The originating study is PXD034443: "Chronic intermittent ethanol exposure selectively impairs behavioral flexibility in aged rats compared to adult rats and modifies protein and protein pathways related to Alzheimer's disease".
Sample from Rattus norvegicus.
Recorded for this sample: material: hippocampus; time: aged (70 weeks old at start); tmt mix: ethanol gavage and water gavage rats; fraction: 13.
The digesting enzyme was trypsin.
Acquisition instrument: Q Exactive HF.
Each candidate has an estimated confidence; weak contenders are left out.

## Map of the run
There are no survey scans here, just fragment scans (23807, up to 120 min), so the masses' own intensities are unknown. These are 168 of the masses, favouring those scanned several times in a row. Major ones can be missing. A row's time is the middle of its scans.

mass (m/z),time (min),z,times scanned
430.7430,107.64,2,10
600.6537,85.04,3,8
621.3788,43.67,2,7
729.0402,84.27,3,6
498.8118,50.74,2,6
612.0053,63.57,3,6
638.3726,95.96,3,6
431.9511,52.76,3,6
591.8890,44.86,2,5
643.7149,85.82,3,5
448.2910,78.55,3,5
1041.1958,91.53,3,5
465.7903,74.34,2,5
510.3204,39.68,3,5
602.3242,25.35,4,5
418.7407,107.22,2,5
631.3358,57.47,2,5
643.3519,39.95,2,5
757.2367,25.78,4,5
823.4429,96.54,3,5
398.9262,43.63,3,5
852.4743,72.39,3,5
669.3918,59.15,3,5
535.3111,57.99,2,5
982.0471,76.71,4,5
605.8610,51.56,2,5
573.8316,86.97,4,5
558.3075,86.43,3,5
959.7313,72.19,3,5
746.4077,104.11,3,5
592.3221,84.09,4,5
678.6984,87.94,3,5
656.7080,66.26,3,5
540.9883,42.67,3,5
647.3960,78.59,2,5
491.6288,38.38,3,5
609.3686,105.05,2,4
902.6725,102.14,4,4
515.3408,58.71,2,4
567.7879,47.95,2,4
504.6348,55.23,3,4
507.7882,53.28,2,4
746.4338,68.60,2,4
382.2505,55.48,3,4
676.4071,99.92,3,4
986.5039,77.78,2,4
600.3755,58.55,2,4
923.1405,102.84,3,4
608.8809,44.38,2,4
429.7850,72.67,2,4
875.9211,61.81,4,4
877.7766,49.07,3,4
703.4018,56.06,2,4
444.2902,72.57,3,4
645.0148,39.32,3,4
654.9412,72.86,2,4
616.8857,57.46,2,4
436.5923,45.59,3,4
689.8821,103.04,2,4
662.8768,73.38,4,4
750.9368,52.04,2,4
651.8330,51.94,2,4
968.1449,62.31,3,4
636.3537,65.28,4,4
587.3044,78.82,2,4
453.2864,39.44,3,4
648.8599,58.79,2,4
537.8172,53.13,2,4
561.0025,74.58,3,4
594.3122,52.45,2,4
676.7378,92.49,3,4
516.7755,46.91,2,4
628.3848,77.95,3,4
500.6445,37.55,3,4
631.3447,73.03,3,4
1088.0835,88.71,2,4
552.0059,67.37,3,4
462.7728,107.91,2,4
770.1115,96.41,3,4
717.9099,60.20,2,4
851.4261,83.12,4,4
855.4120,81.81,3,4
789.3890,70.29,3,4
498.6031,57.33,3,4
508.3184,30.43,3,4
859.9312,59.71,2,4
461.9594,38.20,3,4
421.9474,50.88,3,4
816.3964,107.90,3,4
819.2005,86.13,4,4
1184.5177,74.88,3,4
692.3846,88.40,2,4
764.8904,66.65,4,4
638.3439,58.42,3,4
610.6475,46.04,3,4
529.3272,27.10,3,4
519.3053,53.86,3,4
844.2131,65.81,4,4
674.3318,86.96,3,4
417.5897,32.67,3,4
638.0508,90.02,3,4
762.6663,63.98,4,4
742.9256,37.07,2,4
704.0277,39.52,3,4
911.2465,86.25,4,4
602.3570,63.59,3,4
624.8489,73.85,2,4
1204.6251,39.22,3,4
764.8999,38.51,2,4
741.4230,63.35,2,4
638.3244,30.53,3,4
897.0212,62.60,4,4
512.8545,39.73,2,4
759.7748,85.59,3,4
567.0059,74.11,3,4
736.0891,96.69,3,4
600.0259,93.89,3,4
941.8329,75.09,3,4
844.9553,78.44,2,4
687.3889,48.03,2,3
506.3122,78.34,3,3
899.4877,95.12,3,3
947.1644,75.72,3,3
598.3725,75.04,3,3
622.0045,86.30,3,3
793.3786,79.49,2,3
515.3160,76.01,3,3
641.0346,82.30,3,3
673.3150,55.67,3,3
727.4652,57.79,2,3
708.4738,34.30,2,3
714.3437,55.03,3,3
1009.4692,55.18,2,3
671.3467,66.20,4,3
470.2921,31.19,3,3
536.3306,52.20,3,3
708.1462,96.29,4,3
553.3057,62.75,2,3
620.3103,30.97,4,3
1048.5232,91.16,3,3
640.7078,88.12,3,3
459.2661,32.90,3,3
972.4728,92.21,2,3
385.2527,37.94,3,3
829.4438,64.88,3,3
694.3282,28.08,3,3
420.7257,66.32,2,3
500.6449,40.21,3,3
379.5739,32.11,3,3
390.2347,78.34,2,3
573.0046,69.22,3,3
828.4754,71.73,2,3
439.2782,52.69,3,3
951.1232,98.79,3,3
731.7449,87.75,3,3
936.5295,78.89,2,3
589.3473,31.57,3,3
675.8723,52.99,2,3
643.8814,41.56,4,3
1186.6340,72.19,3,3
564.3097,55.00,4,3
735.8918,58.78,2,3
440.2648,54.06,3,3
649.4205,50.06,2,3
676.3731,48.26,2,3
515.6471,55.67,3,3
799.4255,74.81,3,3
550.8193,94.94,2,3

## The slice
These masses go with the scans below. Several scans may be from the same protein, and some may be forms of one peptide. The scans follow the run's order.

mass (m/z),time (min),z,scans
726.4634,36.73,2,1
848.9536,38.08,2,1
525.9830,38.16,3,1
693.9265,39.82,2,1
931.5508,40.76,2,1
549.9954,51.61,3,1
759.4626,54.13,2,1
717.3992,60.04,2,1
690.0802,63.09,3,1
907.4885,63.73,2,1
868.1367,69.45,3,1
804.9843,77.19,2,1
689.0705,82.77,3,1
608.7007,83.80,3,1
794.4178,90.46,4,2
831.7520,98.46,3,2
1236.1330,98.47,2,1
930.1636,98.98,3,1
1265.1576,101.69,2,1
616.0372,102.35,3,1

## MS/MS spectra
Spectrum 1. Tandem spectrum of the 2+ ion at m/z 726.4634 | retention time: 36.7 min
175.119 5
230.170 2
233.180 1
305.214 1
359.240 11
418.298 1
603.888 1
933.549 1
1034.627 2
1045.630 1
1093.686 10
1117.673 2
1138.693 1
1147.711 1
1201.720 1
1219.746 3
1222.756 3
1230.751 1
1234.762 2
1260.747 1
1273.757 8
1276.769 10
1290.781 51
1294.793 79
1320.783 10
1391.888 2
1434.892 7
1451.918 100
Ion assignments:
y1 175.119
y3 359.240
y6 1034.627
b1 418.298
b4 1093.686
b5^2 603.888
p 1451.918
tag ion 305.214
Ranking:
1. (tmtpro)-LK(tmtpro)QDIAR - fairly confident
Protein: Microtubule-actin cross-linking factor 1 (Macf1, D3ZHV2)

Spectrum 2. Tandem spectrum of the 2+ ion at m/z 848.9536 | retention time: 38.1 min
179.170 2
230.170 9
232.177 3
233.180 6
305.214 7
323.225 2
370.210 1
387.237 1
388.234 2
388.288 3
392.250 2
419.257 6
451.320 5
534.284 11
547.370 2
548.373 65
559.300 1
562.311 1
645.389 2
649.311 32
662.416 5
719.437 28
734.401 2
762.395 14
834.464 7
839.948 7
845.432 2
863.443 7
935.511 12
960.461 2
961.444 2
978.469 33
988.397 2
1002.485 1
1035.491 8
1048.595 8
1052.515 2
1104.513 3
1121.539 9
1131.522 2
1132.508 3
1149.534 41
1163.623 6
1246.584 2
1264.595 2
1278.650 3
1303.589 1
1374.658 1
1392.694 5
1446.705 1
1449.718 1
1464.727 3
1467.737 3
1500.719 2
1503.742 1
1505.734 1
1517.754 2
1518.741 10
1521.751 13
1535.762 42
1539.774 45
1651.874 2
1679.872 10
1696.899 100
Ion assignments:
y1 451.320
y2 548.373
y3 662.416
y4 719.437
y5 834.464
y6 935.511
y7 1048.595
y8 1163.623
y9 1278.650
b1 419.257
b2 534.284
b3 649.311
b4 762.395
b5 863.443
b6 978.469
b7 1035.491
b8 1149.534
b9 1246.584
y3-NH3 645.389
b5-H2O 845.432
b6-H2O 960.461
b6-NH3 961.444
b8-H2O 1131.522
b8-NH3 1132.508
a4 734.401
a8 1121.539
p-H2O^2 839.948
p 1696.899
tag ion 305.214
Ranking:
1. (tmtpro)-NDDITDGNPK(tmtpro) - confident
Protein: Microtubule-actin cross-linking factor 1 (Macf1, D3ZHV2)

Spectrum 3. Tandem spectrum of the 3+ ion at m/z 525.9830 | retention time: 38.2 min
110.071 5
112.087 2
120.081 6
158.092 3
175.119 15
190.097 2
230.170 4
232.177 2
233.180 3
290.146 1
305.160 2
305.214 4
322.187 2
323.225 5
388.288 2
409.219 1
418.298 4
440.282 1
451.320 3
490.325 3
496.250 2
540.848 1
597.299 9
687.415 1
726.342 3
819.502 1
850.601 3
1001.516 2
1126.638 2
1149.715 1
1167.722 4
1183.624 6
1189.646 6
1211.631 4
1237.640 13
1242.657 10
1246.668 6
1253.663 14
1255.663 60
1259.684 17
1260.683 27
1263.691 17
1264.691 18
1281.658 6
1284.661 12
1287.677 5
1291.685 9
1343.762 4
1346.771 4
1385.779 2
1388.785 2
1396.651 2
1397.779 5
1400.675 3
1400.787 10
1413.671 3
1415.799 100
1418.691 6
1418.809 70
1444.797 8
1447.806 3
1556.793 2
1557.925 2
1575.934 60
Ion assignments:
y1 175.119
y2 322.187
y3 409.219
y4 496.250
y5 597.299
y6 726.342
b1 418.298
b2 850.601
b3^2 490.325
b4^2 540.848
b5 1167.722
y1-NH3 158.092
y2-NH3 305.160
y5-H2O^2 290.146
b5-H2O 1149.715
p 1575.934
Imm-R-NH3 112.087
Imm-F 120.081
tag ion 305.214
Ranking:
1. (tmtpro)-LK(tmtpro)ETSSFR - fairly confident
Protein: Microtubule-actin cross-linking factor 1 (Macf1, D3ZHV2)

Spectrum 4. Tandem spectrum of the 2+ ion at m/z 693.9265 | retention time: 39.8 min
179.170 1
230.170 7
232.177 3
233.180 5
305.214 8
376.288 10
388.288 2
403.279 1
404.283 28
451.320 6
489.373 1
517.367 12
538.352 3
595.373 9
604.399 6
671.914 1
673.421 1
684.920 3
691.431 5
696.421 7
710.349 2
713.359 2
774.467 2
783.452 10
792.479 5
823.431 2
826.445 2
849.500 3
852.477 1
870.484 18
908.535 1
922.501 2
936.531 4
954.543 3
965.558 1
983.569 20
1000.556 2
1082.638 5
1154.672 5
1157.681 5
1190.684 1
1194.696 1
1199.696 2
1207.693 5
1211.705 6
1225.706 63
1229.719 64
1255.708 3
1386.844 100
Ion assignments:
y1 451.320
y2 538.352
y3 595.373
y4 696.421
y5 783.452
y6 870.484
y7 983.569
b1 404.283
b2 517.367
b3 604.399
b4 691.431
b5 792.479
b6 849.500
b7 936.531
y6-H2O 852.477
y7-H2O 965.558
b4-H2O 673.421
b5-H2O 774.467
a1 376.288
a2 489.373
a7 908.535
p-H2O^2 684.920
p 1386.844
tag ion 305.214
Ranking:
1. (tmtpro)-VISSTGSK(tmtpro) - confident
Protein: Microtubule-actin cross-linking factor 1 (Macf1, D3ZHV2)

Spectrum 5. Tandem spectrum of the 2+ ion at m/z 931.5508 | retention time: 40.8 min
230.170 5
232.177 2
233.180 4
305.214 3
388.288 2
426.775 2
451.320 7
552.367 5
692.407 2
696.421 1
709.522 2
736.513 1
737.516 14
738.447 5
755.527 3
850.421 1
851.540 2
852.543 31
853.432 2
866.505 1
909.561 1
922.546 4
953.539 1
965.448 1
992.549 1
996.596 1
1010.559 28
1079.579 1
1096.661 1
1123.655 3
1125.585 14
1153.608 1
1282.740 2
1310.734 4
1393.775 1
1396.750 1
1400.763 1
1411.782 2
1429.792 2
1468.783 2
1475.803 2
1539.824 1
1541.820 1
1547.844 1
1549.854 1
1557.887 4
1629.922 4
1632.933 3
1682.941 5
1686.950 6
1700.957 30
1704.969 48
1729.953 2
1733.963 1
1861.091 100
Ion assignments:
y1 451.320
y2 552.367
y3 738.447
y4 866.505
y5 953.539
y6 1010.559
y7 1125.585
b1 737.516
b2 852.543
b3 909.561
b4 996.596
b6 1310.734
b7 1411.782
y6-H2O 992.549
b7-H2O 1393.775
a1 709.522
a6 1282.740
p-H2O^2 922.546
tag ion 305.214
Ranking:
1. (tmtpro)-K(tmtpro)N(deam)GSQWTK(tmtpro) - confident
Protein: Actin-related protein 2/3 complex subunit 1A (Arpc1a, Q99PD4)

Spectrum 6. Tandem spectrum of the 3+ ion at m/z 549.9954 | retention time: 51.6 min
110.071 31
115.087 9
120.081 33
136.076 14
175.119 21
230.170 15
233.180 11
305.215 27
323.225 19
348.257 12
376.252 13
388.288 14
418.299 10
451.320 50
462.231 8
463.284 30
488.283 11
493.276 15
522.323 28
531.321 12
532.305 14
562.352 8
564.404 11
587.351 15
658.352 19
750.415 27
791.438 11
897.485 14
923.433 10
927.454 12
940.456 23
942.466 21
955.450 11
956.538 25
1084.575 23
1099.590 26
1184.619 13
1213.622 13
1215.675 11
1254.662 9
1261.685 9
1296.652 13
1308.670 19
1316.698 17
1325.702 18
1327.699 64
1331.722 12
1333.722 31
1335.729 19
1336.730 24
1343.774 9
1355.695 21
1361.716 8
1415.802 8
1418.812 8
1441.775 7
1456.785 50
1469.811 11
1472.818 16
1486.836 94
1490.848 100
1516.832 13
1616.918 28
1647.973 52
Ion assignments:
y1 451.320
y2 564.404
b6 1084.575
b2-NH3 531.321
b4-NH3 791.438
p 1647.973
Imm-F 120.081
Imm-Y 136.076
tag ion 305.215
Ranking:
1. (tmtpro)-SRPYFELK(tmtpro) - fairly confident
Protein: SH3 domain-binding protein 5 (Sh3bp5l, A0A8I6B595)

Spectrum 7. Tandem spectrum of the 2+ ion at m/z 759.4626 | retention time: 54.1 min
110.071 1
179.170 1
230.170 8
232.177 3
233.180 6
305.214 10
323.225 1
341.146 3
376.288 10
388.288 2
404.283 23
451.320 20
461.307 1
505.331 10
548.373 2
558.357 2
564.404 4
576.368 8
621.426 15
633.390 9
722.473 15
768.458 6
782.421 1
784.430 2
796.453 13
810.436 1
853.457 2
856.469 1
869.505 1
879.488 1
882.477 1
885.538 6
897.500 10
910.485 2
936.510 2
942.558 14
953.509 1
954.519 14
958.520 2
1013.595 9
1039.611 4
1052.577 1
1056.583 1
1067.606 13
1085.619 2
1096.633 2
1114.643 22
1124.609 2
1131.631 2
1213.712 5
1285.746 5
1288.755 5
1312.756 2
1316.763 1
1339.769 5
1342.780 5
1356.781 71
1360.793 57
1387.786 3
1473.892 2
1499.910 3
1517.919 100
Ion assignments:
y1 451.320
y2 564.404
y3 621.426
y4 722.473
y5 885.538
y6 942.558
y7 1013.595
y8 1114.643
b1 404.283
b2 505.331
b3 576.368
b4 633.390
b5 796.453
b6 897.500
b7 954.519
b8 1067.606
y8-H2O 1096.633
b3-H2O 558.357
b6-H2O 879.488
b7-H2O 936.510
a1 376.288
a3 548.373
a5 768.458
a6 869.505
a8 1039.611
p 1517.919
tag ion 305.214
Ranking:
1. (tmtpro)-VTAGYTGIK(tmtpro) - confident
Protein: Microtubule-actin cross-linking factor 1 (Macf1, D3ZHV2)

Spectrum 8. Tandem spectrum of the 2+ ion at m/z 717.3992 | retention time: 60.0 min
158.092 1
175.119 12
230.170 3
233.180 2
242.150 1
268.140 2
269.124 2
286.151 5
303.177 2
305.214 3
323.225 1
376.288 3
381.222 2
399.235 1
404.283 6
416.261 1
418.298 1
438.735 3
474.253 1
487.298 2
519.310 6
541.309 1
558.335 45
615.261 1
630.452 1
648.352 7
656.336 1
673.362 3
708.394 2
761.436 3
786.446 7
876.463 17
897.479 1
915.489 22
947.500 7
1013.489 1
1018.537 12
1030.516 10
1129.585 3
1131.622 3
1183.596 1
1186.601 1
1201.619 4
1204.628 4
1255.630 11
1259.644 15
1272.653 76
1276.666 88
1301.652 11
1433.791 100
Ion assignments:
y1 175.119
y2 303.177
y3 416.261
y4 487.298
y5 558.335
y6 673.362
y7 786.446
y8 915.489
y9 1030.516
b1 404.283
b2 519.310
b3 648.352
b4 761.436
b5 876.463
b6 947.500
b7 1018.537
b8 1131.622
y1-NH3 158.092
y2-NH3 286.151
y3-NH3 399.235
y5-NH3 541.309
y6-NH3 656.336
y8-H2O 897.479
y9-NH3 1013.489
a1 376.288
p-H2O^2 708.394
p 1433.791
tag ion 305.214
Ranking:
1. (tmtpro)-VDEIDAAIQR - confident
Protein: Microtubule-actin cross-linking factor 1 (Macf1, D3ZHV2)

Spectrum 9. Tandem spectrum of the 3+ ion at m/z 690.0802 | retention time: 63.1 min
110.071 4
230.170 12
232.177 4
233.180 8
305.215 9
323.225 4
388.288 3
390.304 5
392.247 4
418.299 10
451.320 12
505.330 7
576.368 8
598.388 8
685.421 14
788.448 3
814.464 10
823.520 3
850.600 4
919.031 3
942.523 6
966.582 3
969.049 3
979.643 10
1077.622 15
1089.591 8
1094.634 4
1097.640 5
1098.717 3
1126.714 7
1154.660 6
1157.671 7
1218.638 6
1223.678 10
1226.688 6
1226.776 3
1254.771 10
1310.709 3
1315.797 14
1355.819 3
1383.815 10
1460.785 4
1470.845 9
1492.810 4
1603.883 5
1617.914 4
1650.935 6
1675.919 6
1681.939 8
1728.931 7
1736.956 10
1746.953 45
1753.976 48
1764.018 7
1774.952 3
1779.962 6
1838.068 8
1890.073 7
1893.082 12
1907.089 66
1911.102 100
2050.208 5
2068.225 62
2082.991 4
Ion assignments:
y1 451.320
y2 598.388
y3 685.421
y4 814.464
y5 942.523
y6 1089.591
y7 1218.638
y8 1650.935
b1 418.299
b2 850.600
b3 979.643
b4 1126.714
b5 1254.771
b6 1383.815
b7 1470.845
b8 1617.914
a1 390.304
a4 1098.717
a5 1226.776
a6 1355.819
p 2068.225
tag ion 305.215
Ranking:
1. (tmtpro)-LK(tmtpro)EFQESFK(tmtpro) - confident
Protein: Microtubule-actin cross-linking factor 1 (Macf1, D3ZHV2)

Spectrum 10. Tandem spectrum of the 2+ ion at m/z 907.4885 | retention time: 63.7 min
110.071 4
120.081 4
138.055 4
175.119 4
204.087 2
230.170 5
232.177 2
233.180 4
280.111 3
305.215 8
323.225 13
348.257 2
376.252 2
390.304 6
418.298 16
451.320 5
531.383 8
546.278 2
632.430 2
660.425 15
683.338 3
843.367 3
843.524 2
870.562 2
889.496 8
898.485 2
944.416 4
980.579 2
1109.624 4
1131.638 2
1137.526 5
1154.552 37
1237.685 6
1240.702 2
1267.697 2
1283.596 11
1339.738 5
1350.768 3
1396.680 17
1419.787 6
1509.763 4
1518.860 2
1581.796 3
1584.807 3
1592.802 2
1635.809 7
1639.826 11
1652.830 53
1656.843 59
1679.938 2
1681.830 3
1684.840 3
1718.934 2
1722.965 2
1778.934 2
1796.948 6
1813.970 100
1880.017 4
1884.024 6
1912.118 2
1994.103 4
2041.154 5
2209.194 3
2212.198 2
Ion assignments:
y1 175.119
y4 546.278
y5 683.338
y6 843.367
y7 944.416
y9 1154.552
y10 1283.596
y11 1396.680
b1 418.298
b2 531.383
b3 660.425
b5 870.562
b7 1131.638
b9 1339.738
y9-NH3 1137.526
a1 390.304
a3 632.430
p-H2O^2 898.485
p 1813.970
Imm-H 110.071
tag ion 305.215
Ranking:
1. (tmtpro)-LLEPITC(cam)HAWNR - confident
Protein: Actin-related protein 2/3 complex subunit 1A (Arpc1a, Q99PD4)

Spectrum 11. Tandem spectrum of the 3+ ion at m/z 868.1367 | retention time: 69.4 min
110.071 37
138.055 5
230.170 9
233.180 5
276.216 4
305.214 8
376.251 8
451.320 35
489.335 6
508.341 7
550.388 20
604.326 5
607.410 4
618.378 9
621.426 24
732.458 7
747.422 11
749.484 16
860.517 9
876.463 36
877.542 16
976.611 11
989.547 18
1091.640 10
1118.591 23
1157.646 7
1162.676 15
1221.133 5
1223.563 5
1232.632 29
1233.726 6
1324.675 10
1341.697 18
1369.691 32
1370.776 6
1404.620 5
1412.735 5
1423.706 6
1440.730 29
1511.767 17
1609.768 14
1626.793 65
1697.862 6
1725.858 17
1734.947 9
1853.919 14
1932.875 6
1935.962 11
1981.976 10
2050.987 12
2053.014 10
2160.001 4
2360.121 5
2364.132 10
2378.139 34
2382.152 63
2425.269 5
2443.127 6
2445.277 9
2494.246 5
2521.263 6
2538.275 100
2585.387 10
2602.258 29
Ion assignments:
y1 451.320
y2 550.388
y3 621.426
y4 749.484
y5 877.542
y6 976.611
y7 1091.640
y8 1162.676
y10 1370.776
b1 376.251
b2 489.335
b3 618.378
b4 747.422
b5 876.463
b6 989.547
b7 1118.591
b8 1232.632
b9 1369.691
b10 1440.730
b11 1511.767
b12 1626.793
b13 1725.858
b14 1853.919
b15 1981.976
b16 2053.014
y4-NH3 732.458
y5-NH3 860.517
b10-NH3 1423.706
b12-NH3 1609.768
a9 1341.697
a10 1412.735
a13 1697.862
Imm-H 110.071
tag ion 305.214
Ranking:
1. (tmtpro)-ALEEEIENHAADVQQAVK(tmtpro) - confident
Protein: Microtubule-actin cross-linking factor 1 (Macf1, D3ZHV2)

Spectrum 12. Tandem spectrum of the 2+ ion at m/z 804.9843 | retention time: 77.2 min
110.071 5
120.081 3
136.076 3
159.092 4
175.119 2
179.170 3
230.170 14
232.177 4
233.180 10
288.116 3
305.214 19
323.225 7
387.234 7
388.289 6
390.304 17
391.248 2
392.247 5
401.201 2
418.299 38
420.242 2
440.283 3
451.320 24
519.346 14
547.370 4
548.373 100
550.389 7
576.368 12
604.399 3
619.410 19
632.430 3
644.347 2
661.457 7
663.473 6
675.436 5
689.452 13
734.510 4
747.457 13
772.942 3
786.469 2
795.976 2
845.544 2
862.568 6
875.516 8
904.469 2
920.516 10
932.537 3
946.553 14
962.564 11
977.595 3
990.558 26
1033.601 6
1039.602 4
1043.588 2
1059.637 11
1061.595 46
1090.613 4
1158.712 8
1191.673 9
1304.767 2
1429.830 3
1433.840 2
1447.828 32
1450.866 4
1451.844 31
Ion assignments:
y1 451.320
y2 548.373
y3 619.410
y5 920.516
y6 1033.601
y7 1090.613
y8 1191.673
b1 418.299
b2 519.346
b3 576.368
b4 689.452
b6 990.558
b7 1061.595
b5-H2O 786.469
b7-H2O 1043.588
a1 390.304
a4 661.457
a6 962.564
p-H2O^2 795.976
Imm-W 159.092
tag ion 305.214
Ranking:
1. (tmtpro)-ITGIDWAPK(tmtpro) - confident
Protein: Actin-related protein 2/3 complex subunit 1A (Arpc1a, Q99PD4)

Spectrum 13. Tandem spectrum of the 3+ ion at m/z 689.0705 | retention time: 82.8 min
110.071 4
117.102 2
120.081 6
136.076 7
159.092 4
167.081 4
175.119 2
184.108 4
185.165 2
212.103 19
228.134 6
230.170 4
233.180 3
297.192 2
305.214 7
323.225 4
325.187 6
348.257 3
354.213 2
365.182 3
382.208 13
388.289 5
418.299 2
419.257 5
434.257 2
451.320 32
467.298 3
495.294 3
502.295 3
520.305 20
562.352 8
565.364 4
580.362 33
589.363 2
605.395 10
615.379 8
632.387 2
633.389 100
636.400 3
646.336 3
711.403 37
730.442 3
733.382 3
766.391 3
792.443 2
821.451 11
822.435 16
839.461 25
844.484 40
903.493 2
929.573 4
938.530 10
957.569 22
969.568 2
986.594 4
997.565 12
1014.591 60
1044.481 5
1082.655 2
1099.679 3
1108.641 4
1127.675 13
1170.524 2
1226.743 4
Ion assignments:
y1 451.320
y2 580.362
y3 711.403
y4 839.461
y5 938.530
y7 1108.641
b1 419.257
b2 520.305
b3 633.389
b4 730.442
b5 844.484
b6 957.569
b7 1014.591
b8 1127.675
b9 1226.743
y2-H2O 562.352
y4-H2O 821.451
y4-NH3 822.435
b2-H2O 502.295
b3-H2O 615.379
b7-NH3 997.565
a3 605.395
a6 929.573
a7 986.594
a8 1099.679
internal PN-CO 184.108
internal PN 212.103
internal NL 228.134
internal LPN 325.187
internal PNLG 382.208
internal PNLGL 495.294
tag ion 305.214
Ranking:
1. (tmtpro)-NTLPNLGLVQMEK(tmtpro) - confident
Protein: TBC1 domain family member 1 (Tbc1d1, A0A8I5ZMX5)

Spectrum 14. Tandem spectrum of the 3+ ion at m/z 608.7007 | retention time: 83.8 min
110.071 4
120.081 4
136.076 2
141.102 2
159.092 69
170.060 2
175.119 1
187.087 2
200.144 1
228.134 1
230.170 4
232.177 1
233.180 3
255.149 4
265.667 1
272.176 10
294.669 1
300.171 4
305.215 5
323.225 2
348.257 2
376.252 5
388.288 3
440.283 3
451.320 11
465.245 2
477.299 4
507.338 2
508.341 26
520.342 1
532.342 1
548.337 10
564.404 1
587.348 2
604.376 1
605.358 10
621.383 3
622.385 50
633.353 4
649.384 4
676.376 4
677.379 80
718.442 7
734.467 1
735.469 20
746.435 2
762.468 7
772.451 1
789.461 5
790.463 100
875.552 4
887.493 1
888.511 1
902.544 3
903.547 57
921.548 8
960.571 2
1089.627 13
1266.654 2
Ion assignments:
y1 451.320
y2 508.341
y3 622.385
y4 735.469
y5 921.548
b1 376.252
b2 477.299
b3 548.337
b4 677.379
b5 790.463
b6 903.547
b7 1089.627
y3-H2O 604.376
y3-NH3 605.358
y4-NH3 718.442
b5-H2O 772.451
a1 348.257
a3 520.342
a4 649.384
a5 762.468
a6 875.552
internal LN 228.134
internal IW-CO 272.176
internal IW 300.171
Imm-W 159.092
tag ion 305.215
Ranking:
1. (tmtpro)-ATAELIWLNGK(tmtpro) - confident
Protein: Microtubule-actin cross-linking factor 1 (Macf1, D3ZHV2)

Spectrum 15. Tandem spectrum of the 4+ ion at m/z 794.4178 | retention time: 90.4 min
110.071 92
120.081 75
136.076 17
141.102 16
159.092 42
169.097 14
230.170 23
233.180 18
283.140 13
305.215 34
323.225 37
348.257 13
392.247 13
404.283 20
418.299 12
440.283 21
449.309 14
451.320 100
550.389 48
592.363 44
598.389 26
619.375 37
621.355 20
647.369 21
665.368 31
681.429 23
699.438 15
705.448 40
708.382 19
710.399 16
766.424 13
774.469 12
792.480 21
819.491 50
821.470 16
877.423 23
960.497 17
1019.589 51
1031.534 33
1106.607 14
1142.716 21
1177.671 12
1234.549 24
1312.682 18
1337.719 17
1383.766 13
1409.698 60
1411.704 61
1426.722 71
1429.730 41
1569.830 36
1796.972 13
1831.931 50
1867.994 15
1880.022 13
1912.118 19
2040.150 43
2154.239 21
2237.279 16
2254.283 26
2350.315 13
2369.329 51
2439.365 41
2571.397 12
Ion assignments:
y1 451.320
y2 598.389
y14 1831.931
b1 392.247
b3 592.363
b4 705.448
b5 792.480
y4-H2O 877.423
b5-H2O 774.469
Imm-H 110.071
Imm-F 120.081
Imm-W 159.092
tag ion 305.215
Ranking:
1. (tmtpro)-STVLSLDWHPNNVLLAAGSC(cam)DFK(tmtpro) + a sodium ion in place of a proton (+21.982 Da) (site open) - tentative
Protein: Actin-related protein 2/3 complex subunit 1A (Arpc1a, Q99PD4) (or a close relative), if the peptide is right

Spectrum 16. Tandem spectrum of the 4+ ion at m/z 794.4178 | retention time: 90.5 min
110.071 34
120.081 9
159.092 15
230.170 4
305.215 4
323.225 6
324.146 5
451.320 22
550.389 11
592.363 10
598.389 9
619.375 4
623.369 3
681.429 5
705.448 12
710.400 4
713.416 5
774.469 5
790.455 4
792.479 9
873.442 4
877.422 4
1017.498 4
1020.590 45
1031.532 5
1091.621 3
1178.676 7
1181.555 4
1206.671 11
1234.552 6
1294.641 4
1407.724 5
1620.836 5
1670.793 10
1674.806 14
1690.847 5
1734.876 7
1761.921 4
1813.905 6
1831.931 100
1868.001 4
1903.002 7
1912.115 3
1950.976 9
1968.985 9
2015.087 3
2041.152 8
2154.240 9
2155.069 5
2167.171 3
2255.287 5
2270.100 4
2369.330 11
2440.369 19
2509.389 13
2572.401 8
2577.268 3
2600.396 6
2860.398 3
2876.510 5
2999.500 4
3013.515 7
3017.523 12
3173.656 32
Ion assignments: no assignments
Ranking: not identified

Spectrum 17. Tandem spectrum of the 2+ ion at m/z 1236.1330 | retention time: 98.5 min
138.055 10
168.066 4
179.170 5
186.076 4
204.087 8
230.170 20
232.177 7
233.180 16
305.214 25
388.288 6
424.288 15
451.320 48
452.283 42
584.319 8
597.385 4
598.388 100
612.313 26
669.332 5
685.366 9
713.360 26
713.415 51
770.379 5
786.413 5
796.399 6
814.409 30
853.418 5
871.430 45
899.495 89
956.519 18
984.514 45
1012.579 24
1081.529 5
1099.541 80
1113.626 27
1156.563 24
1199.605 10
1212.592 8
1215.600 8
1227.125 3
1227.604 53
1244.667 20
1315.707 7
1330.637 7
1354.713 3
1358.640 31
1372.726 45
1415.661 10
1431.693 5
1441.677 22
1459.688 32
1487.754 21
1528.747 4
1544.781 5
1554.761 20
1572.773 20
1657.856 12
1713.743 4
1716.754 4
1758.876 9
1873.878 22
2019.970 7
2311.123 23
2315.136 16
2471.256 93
Ion assignments:
y1 451.320
y2 598.388
y3 713.415
y4 899.495
y5 1012.579
y6 1113.626
y7 1244.667
y8 1315.707
y9 1372.726
y10 1487.754
y12 1657.856
y15 2019.970
b1 452.283
b2 612.313
b3 713.360
b4 814.409
b5 871.430
b6 984.514
b7 1099.541
b8 1156.563
b9 1227.604
b10 1358.640
b11 1459.688
b12 1572.773
b14 1873.878
y9-H2O 1354.713
b4-H2O 796.399
b5-H2O 853.418
b7-H2O 1081.529
b11-H2O 1441.677
b12-H2O 1554.761
a1 424.288
a2 584.319
a3 685.366
a4 786.413
a6 956.519
a9 1199.605
a10 1330.637
a11 1431.693
a12 1544.781
p-H2O^2 1227.125
p 2471.256
tag ion 305.214
Ranking:
1. (tmtpro)-FC(cam)TTGIDGAMTIWDFK(tmtpro) - confident
Protein: Actin-related protein 2/3 complex subunit 1A (Arpc1a, Q99PD4)

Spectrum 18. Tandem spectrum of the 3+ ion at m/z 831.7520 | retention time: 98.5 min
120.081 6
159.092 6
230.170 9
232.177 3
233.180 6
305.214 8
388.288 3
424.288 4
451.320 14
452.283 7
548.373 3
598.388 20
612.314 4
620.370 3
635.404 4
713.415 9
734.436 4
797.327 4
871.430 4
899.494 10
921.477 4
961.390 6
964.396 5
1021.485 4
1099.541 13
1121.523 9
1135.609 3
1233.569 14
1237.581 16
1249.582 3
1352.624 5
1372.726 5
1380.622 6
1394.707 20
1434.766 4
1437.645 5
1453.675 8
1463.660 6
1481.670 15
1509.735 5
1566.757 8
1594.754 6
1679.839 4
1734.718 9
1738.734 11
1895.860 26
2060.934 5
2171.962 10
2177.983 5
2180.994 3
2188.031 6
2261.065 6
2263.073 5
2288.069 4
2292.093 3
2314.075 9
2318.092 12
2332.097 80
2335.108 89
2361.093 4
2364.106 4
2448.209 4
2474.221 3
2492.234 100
Relative to scan 17, this peptide measures about 21.98 Da heavier. Shared peaks include scan 17's b1, b2, b5, y1, y2, y3, y4 and y9. Shifted by that mass: that scan's b7 to 1121.523, b9 to 1249.582, b10 to 1380.622, b11 to 1481.670, b12 to 1594.754.
Ion assignments:
y1 451.320
y2 598.388
y3 713.415
y4 899.494
y9 1372.726
y10 1509.735
y12 1679.839
y15^2 1021.485
b1 452.283
b2 612.314
b5 871.430
b7 1121.523
b9 1249.582
b10 1380.622
b11 1481.670
b12 1594.754
b14 1895.860
b11-H2O 1463.660
a1 424.288
a10 1352.624
a11 1453.675
a12 1566.757
Imm-F 120.081
Imm-W 159.092
tag ion 305.214
Ranking:
1. (tmtpro)-FC(cam)TTGIDGAMTIWDFK(tmtpro) with a sodium ion in place of a proton (+21.982 Da) (unlocalised) - fairly confident
Protein: Actin-related protein 2/3 complex subunit 1A (Arpc1a, Q99PD4)

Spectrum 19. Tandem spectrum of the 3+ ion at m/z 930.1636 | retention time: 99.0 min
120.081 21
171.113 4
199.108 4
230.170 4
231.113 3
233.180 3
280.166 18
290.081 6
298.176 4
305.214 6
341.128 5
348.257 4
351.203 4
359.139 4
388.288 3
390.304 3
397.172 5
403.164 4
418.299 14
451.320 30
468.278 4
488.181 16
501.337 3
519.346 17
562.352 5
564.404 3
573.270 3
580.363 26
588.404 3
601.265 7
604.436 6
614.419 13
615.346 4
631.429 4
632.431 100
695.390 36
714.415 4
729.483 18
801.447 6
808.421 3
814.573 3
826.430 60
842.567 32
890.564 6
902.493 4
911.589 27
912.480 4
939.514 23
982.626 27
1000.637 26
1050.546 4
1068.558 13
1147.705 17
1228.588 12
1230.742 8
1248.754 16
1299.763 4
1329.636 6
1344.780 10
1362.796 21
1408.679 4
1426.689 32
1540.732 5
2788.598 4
Ion assignments:
y1 451.320
y2 580.363
y3 695.390
y4 826.430
y5 939.514
y6 1068.558
y7 1228.588
y8 1329.636
y9 1426.689
y10 1540.732
b1 418.299
b2 519.346
b3 632.431
b4 729.483
b5 842.567
b7 1000.637
b8 1147.705
b9 1248.754
b10 1362.796
y2-H2O 562.352
y4-H2O 808.421
y6-H2O 1050.546
y9-H2O 1408.679
b2-H2O 501.337
b3-H2O 614.419
b6-H2O 911.589
b7-H2O 982.626
b9-H2O 1230.742
b10-H2O 1344.780
a1 390.304
a3 604.436
a5 814.573
internal PT-CO 171.113
internal PT 199.108
internal PLS-H2O 280.166
internal C(cam)E 290.081
internal PLS 298.176
internal PTC(cam)-H2O 341.128
internal PTC(cam) 359.139
internal C(cam)EI 403.164
internal PTC(cam)E 488.181
internal PTC(cam)EI 601.265
Imm-F 120.081
tag ion 305.214
Ranking:
1. (tmtpro)-ITLPLSAFTNPTC(cam)EIMDEK(tmtpro) - confident
Protein: Phosphoinositide-3-kinase-interacting protein 1 (Pik3ip1, Q56A20)

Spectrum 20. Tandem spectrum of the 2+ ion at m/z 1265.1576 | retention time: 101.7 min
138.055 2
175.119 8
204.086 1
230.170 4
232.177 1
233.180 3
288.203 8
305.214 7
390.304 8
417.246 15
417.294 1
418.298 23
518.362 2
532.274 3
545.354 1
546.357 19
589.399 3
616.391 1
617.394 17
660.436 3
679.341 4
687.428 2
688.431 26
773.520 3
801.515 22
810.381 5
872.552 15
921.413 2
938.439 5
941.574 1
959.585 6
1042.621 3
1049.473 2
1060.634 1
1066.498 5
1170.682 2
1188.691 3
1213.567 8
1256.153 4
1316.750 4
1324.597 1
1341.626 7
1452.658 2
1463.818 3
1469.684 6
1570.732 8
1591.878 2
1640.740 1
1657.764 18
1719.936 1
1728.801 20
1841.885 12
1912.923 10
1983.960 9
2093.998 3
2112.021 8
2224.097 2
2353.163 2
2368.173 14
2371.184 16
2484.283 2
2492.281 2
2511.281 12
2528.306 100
Ion assignments:
y1 175.119
y2 288.203
y3 417.246
y4 532.274
y5 679.341
y6 810.381
y7 938.439
y8 1066.498
y9 1213.567
y10 1341.626
y11 1469.684
y12 1570.732
y13 1657.764
y14 1728.801
y15 1841.885
y16 1912.923
y17 1983.960
y18 2112.021
b1 418.298
b2 546.357
b3 617.394
b4 688.431
b5 801.515
b6 872.552
b7 959.585
b8 1060.634
b9 1188.691
b10 1316.750
b11 1463.818
b12 1591.878
b13 1719.936
y7-NH3 921.413
y8-NH3 1049.473
y10-NH3 1324.597
y11-NH3 1452.658
y13-NH3 1640.740
y18-H2O 2093.998
b7-H2O 941.574
b8-H2O 1042.621
b9-H2O 1170.682
b17-H2O 2224.097
a1 390.304
a2 518.362
a3 589.399
a4 660.436
a5 773.520
p-H2O^2 1256.153
tag ion 305.214
Ranking:
1. (tmtpro)-LQAALASTQQFQQMFDELR - confident
Protein: Microtubule-actin cross-linking factor 1 (Macf1, D3ZHV2)

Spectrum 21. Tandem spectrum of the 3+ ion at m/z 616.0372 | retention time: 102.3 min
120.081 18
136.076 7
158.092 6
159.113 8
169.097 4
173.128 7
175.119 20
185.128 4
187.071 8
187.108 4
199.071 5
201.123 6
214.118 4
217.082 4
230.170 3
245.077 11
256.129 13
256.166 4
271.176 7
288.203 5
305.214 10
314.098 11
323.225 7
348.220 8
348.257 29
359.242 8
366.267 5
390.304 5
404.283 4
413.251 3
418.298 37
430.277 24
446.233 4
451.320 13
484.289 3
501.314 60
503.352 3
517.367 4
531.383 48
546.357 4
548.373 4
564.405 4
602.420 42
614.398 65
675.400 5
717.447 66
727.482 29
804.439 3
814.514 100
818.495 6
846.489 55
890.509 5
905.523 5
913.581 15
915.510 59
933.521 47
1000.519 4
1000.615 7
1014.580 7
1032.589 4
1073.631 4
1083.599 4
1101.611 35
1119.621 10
Ion assignments:
y1 175.119
y2 288.203
y3 359.242
y4 430.277
y5 501.314
y6 614.398
y7 727.482
y8 814.514
y9 913.581
y10 1000.615
b1 418.298
b2 531.383
b3 602.420
b4 717.447
b5 846.489
b6 933.521
b7 1032.589
b8 1119.621
y1-NH3 158.092
y2-NH3 271.176
y4-NH3 413.251
y5-NH3 484.289
b6-H2O 915.510
b7-H2O 1014.580
b8-H2O 1101.611
a1 390.304
a5 818.495
a6 905.523
internal SV-CO 159.113
internal SV-H2O 169.097
internal SL-CO 173.128
internal IA 185.128
internal AD 187.071
internal SV 187.108
internal ES-H2O 199.071
internal SL 201.123
internal AAA 214.118
internal ES 217.082
internal DE 245.077
internal LAA 256.166
tag ion 305.214
Ranking:
1. (tmtpro)-LIADESVSLLAAALR - confident
Protein: Monofunctional C1-tetrahydrofolate synthase, mitochondrial (Mthfd1l, B2GUZ3)

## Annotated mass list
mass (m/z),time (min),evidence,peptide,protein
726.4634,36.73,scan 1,(tmtpro)-LK(tmtpro)QDIAR,Macf1
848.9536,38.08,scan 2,(tmtpro)-NDDITDGNPK(tmtpro),Macf1
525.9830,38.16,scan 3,(tmtpro)-LK(tmtpro)ETSSFR,Macf1
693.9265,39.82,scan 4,(tmtpro)-VISSTGSK(tmtpro),Macf1
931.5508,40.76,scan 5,(tmtpro)-K(tmtpro)N(deam)GSQWTK(tmtpro),Arpc1a
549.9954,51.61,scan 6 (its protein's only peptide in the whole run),(tmtpro)-SRPYFELK(tmtpro),Sh3bp5l (rests on one peptide)
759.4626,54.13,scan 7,(tmtpro)-VTAGYTGIK(tmtpro),Macf1
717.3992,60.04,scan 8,(tmtpro)-VDEIDAAIQR,Macf1
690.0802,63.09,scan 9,(tmtpro)-LK(tmtpro)EFQESFK(tmtpro),Macf1
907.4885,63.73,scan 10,(tmtpro)-LLEPITC(cam)HAWNR,Arpc1a
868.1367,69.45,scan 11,(tmtpro)-ALEEEIENHAADVQQAVK(tmtpro),Macf1
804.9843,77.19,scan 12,(tmtpro)-ITGIDWAPK(tmtpro),Arpc1a
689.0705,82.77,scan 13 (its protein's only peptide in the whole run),(tmtpro)-NTLPNLGLVQMEK(tmtpro),Tbc1d1 (rests on one peptide)
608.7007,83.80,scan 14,(tmtpro)-ATAELIWLNGK(tmtpro),Macf1
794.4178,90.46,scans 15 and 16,(tmtpro)-STVLSLDWHPNNVLLAAGSC(cam)DFK(tmtpro) with a sodium ion in place of a proton (+21.982 Da) (unlocalised) (only a guess),"Arpc1a (or a close relative), if the peptide is right"
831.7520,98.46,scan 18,(tmtpro)-FC(cam)TTGIDGAMTIWDFK(tmtpro) with a sodium ion in place of a proton (+21.982 Da); the site is not settled,Arpc1a
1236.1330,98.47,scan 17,(tmtpro)-FC(cam)TTGIDGAMTIWDFK(tmtpro),Arpc1a
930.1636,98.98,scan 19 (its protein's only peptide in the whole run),(tmtpro)-ITLPLSAFTNPTC(cam)EIMDEK(tmtpro),Pik3ip1 (rests on one peptide)
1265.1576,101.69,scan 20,(tmtpro)-LQAALASTQQFQQMFDELR,Macf1
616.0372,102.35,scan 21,(tmtpro)-LIADESVSLLAAALR,Mthfd1l

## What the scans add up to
- Scans 1, 2, 3, 4, 7, 8, 9, 11, 14 and 20: 10 peptides of Microtubule-actin cross-linking factor 1 (Macf1, D3ZHV2). These scans cover residues 158-167, 207-215, 668-675, 689-699, 2091-2097, 2726-2744, 2950-2958, 3431-3448, 3705-3714 and 5303-5310 of its 5430 residues.
- Scans 5, 10, 12, 17 and 18: 4 peptides of Actin-related protein 2/3 complex subunit 1A (Arpc1a, Q99PD4). These scans cover residues 7-18, 37-44, 55-63 and 343-358 of its 370 residues. Scan 15 may belong here too.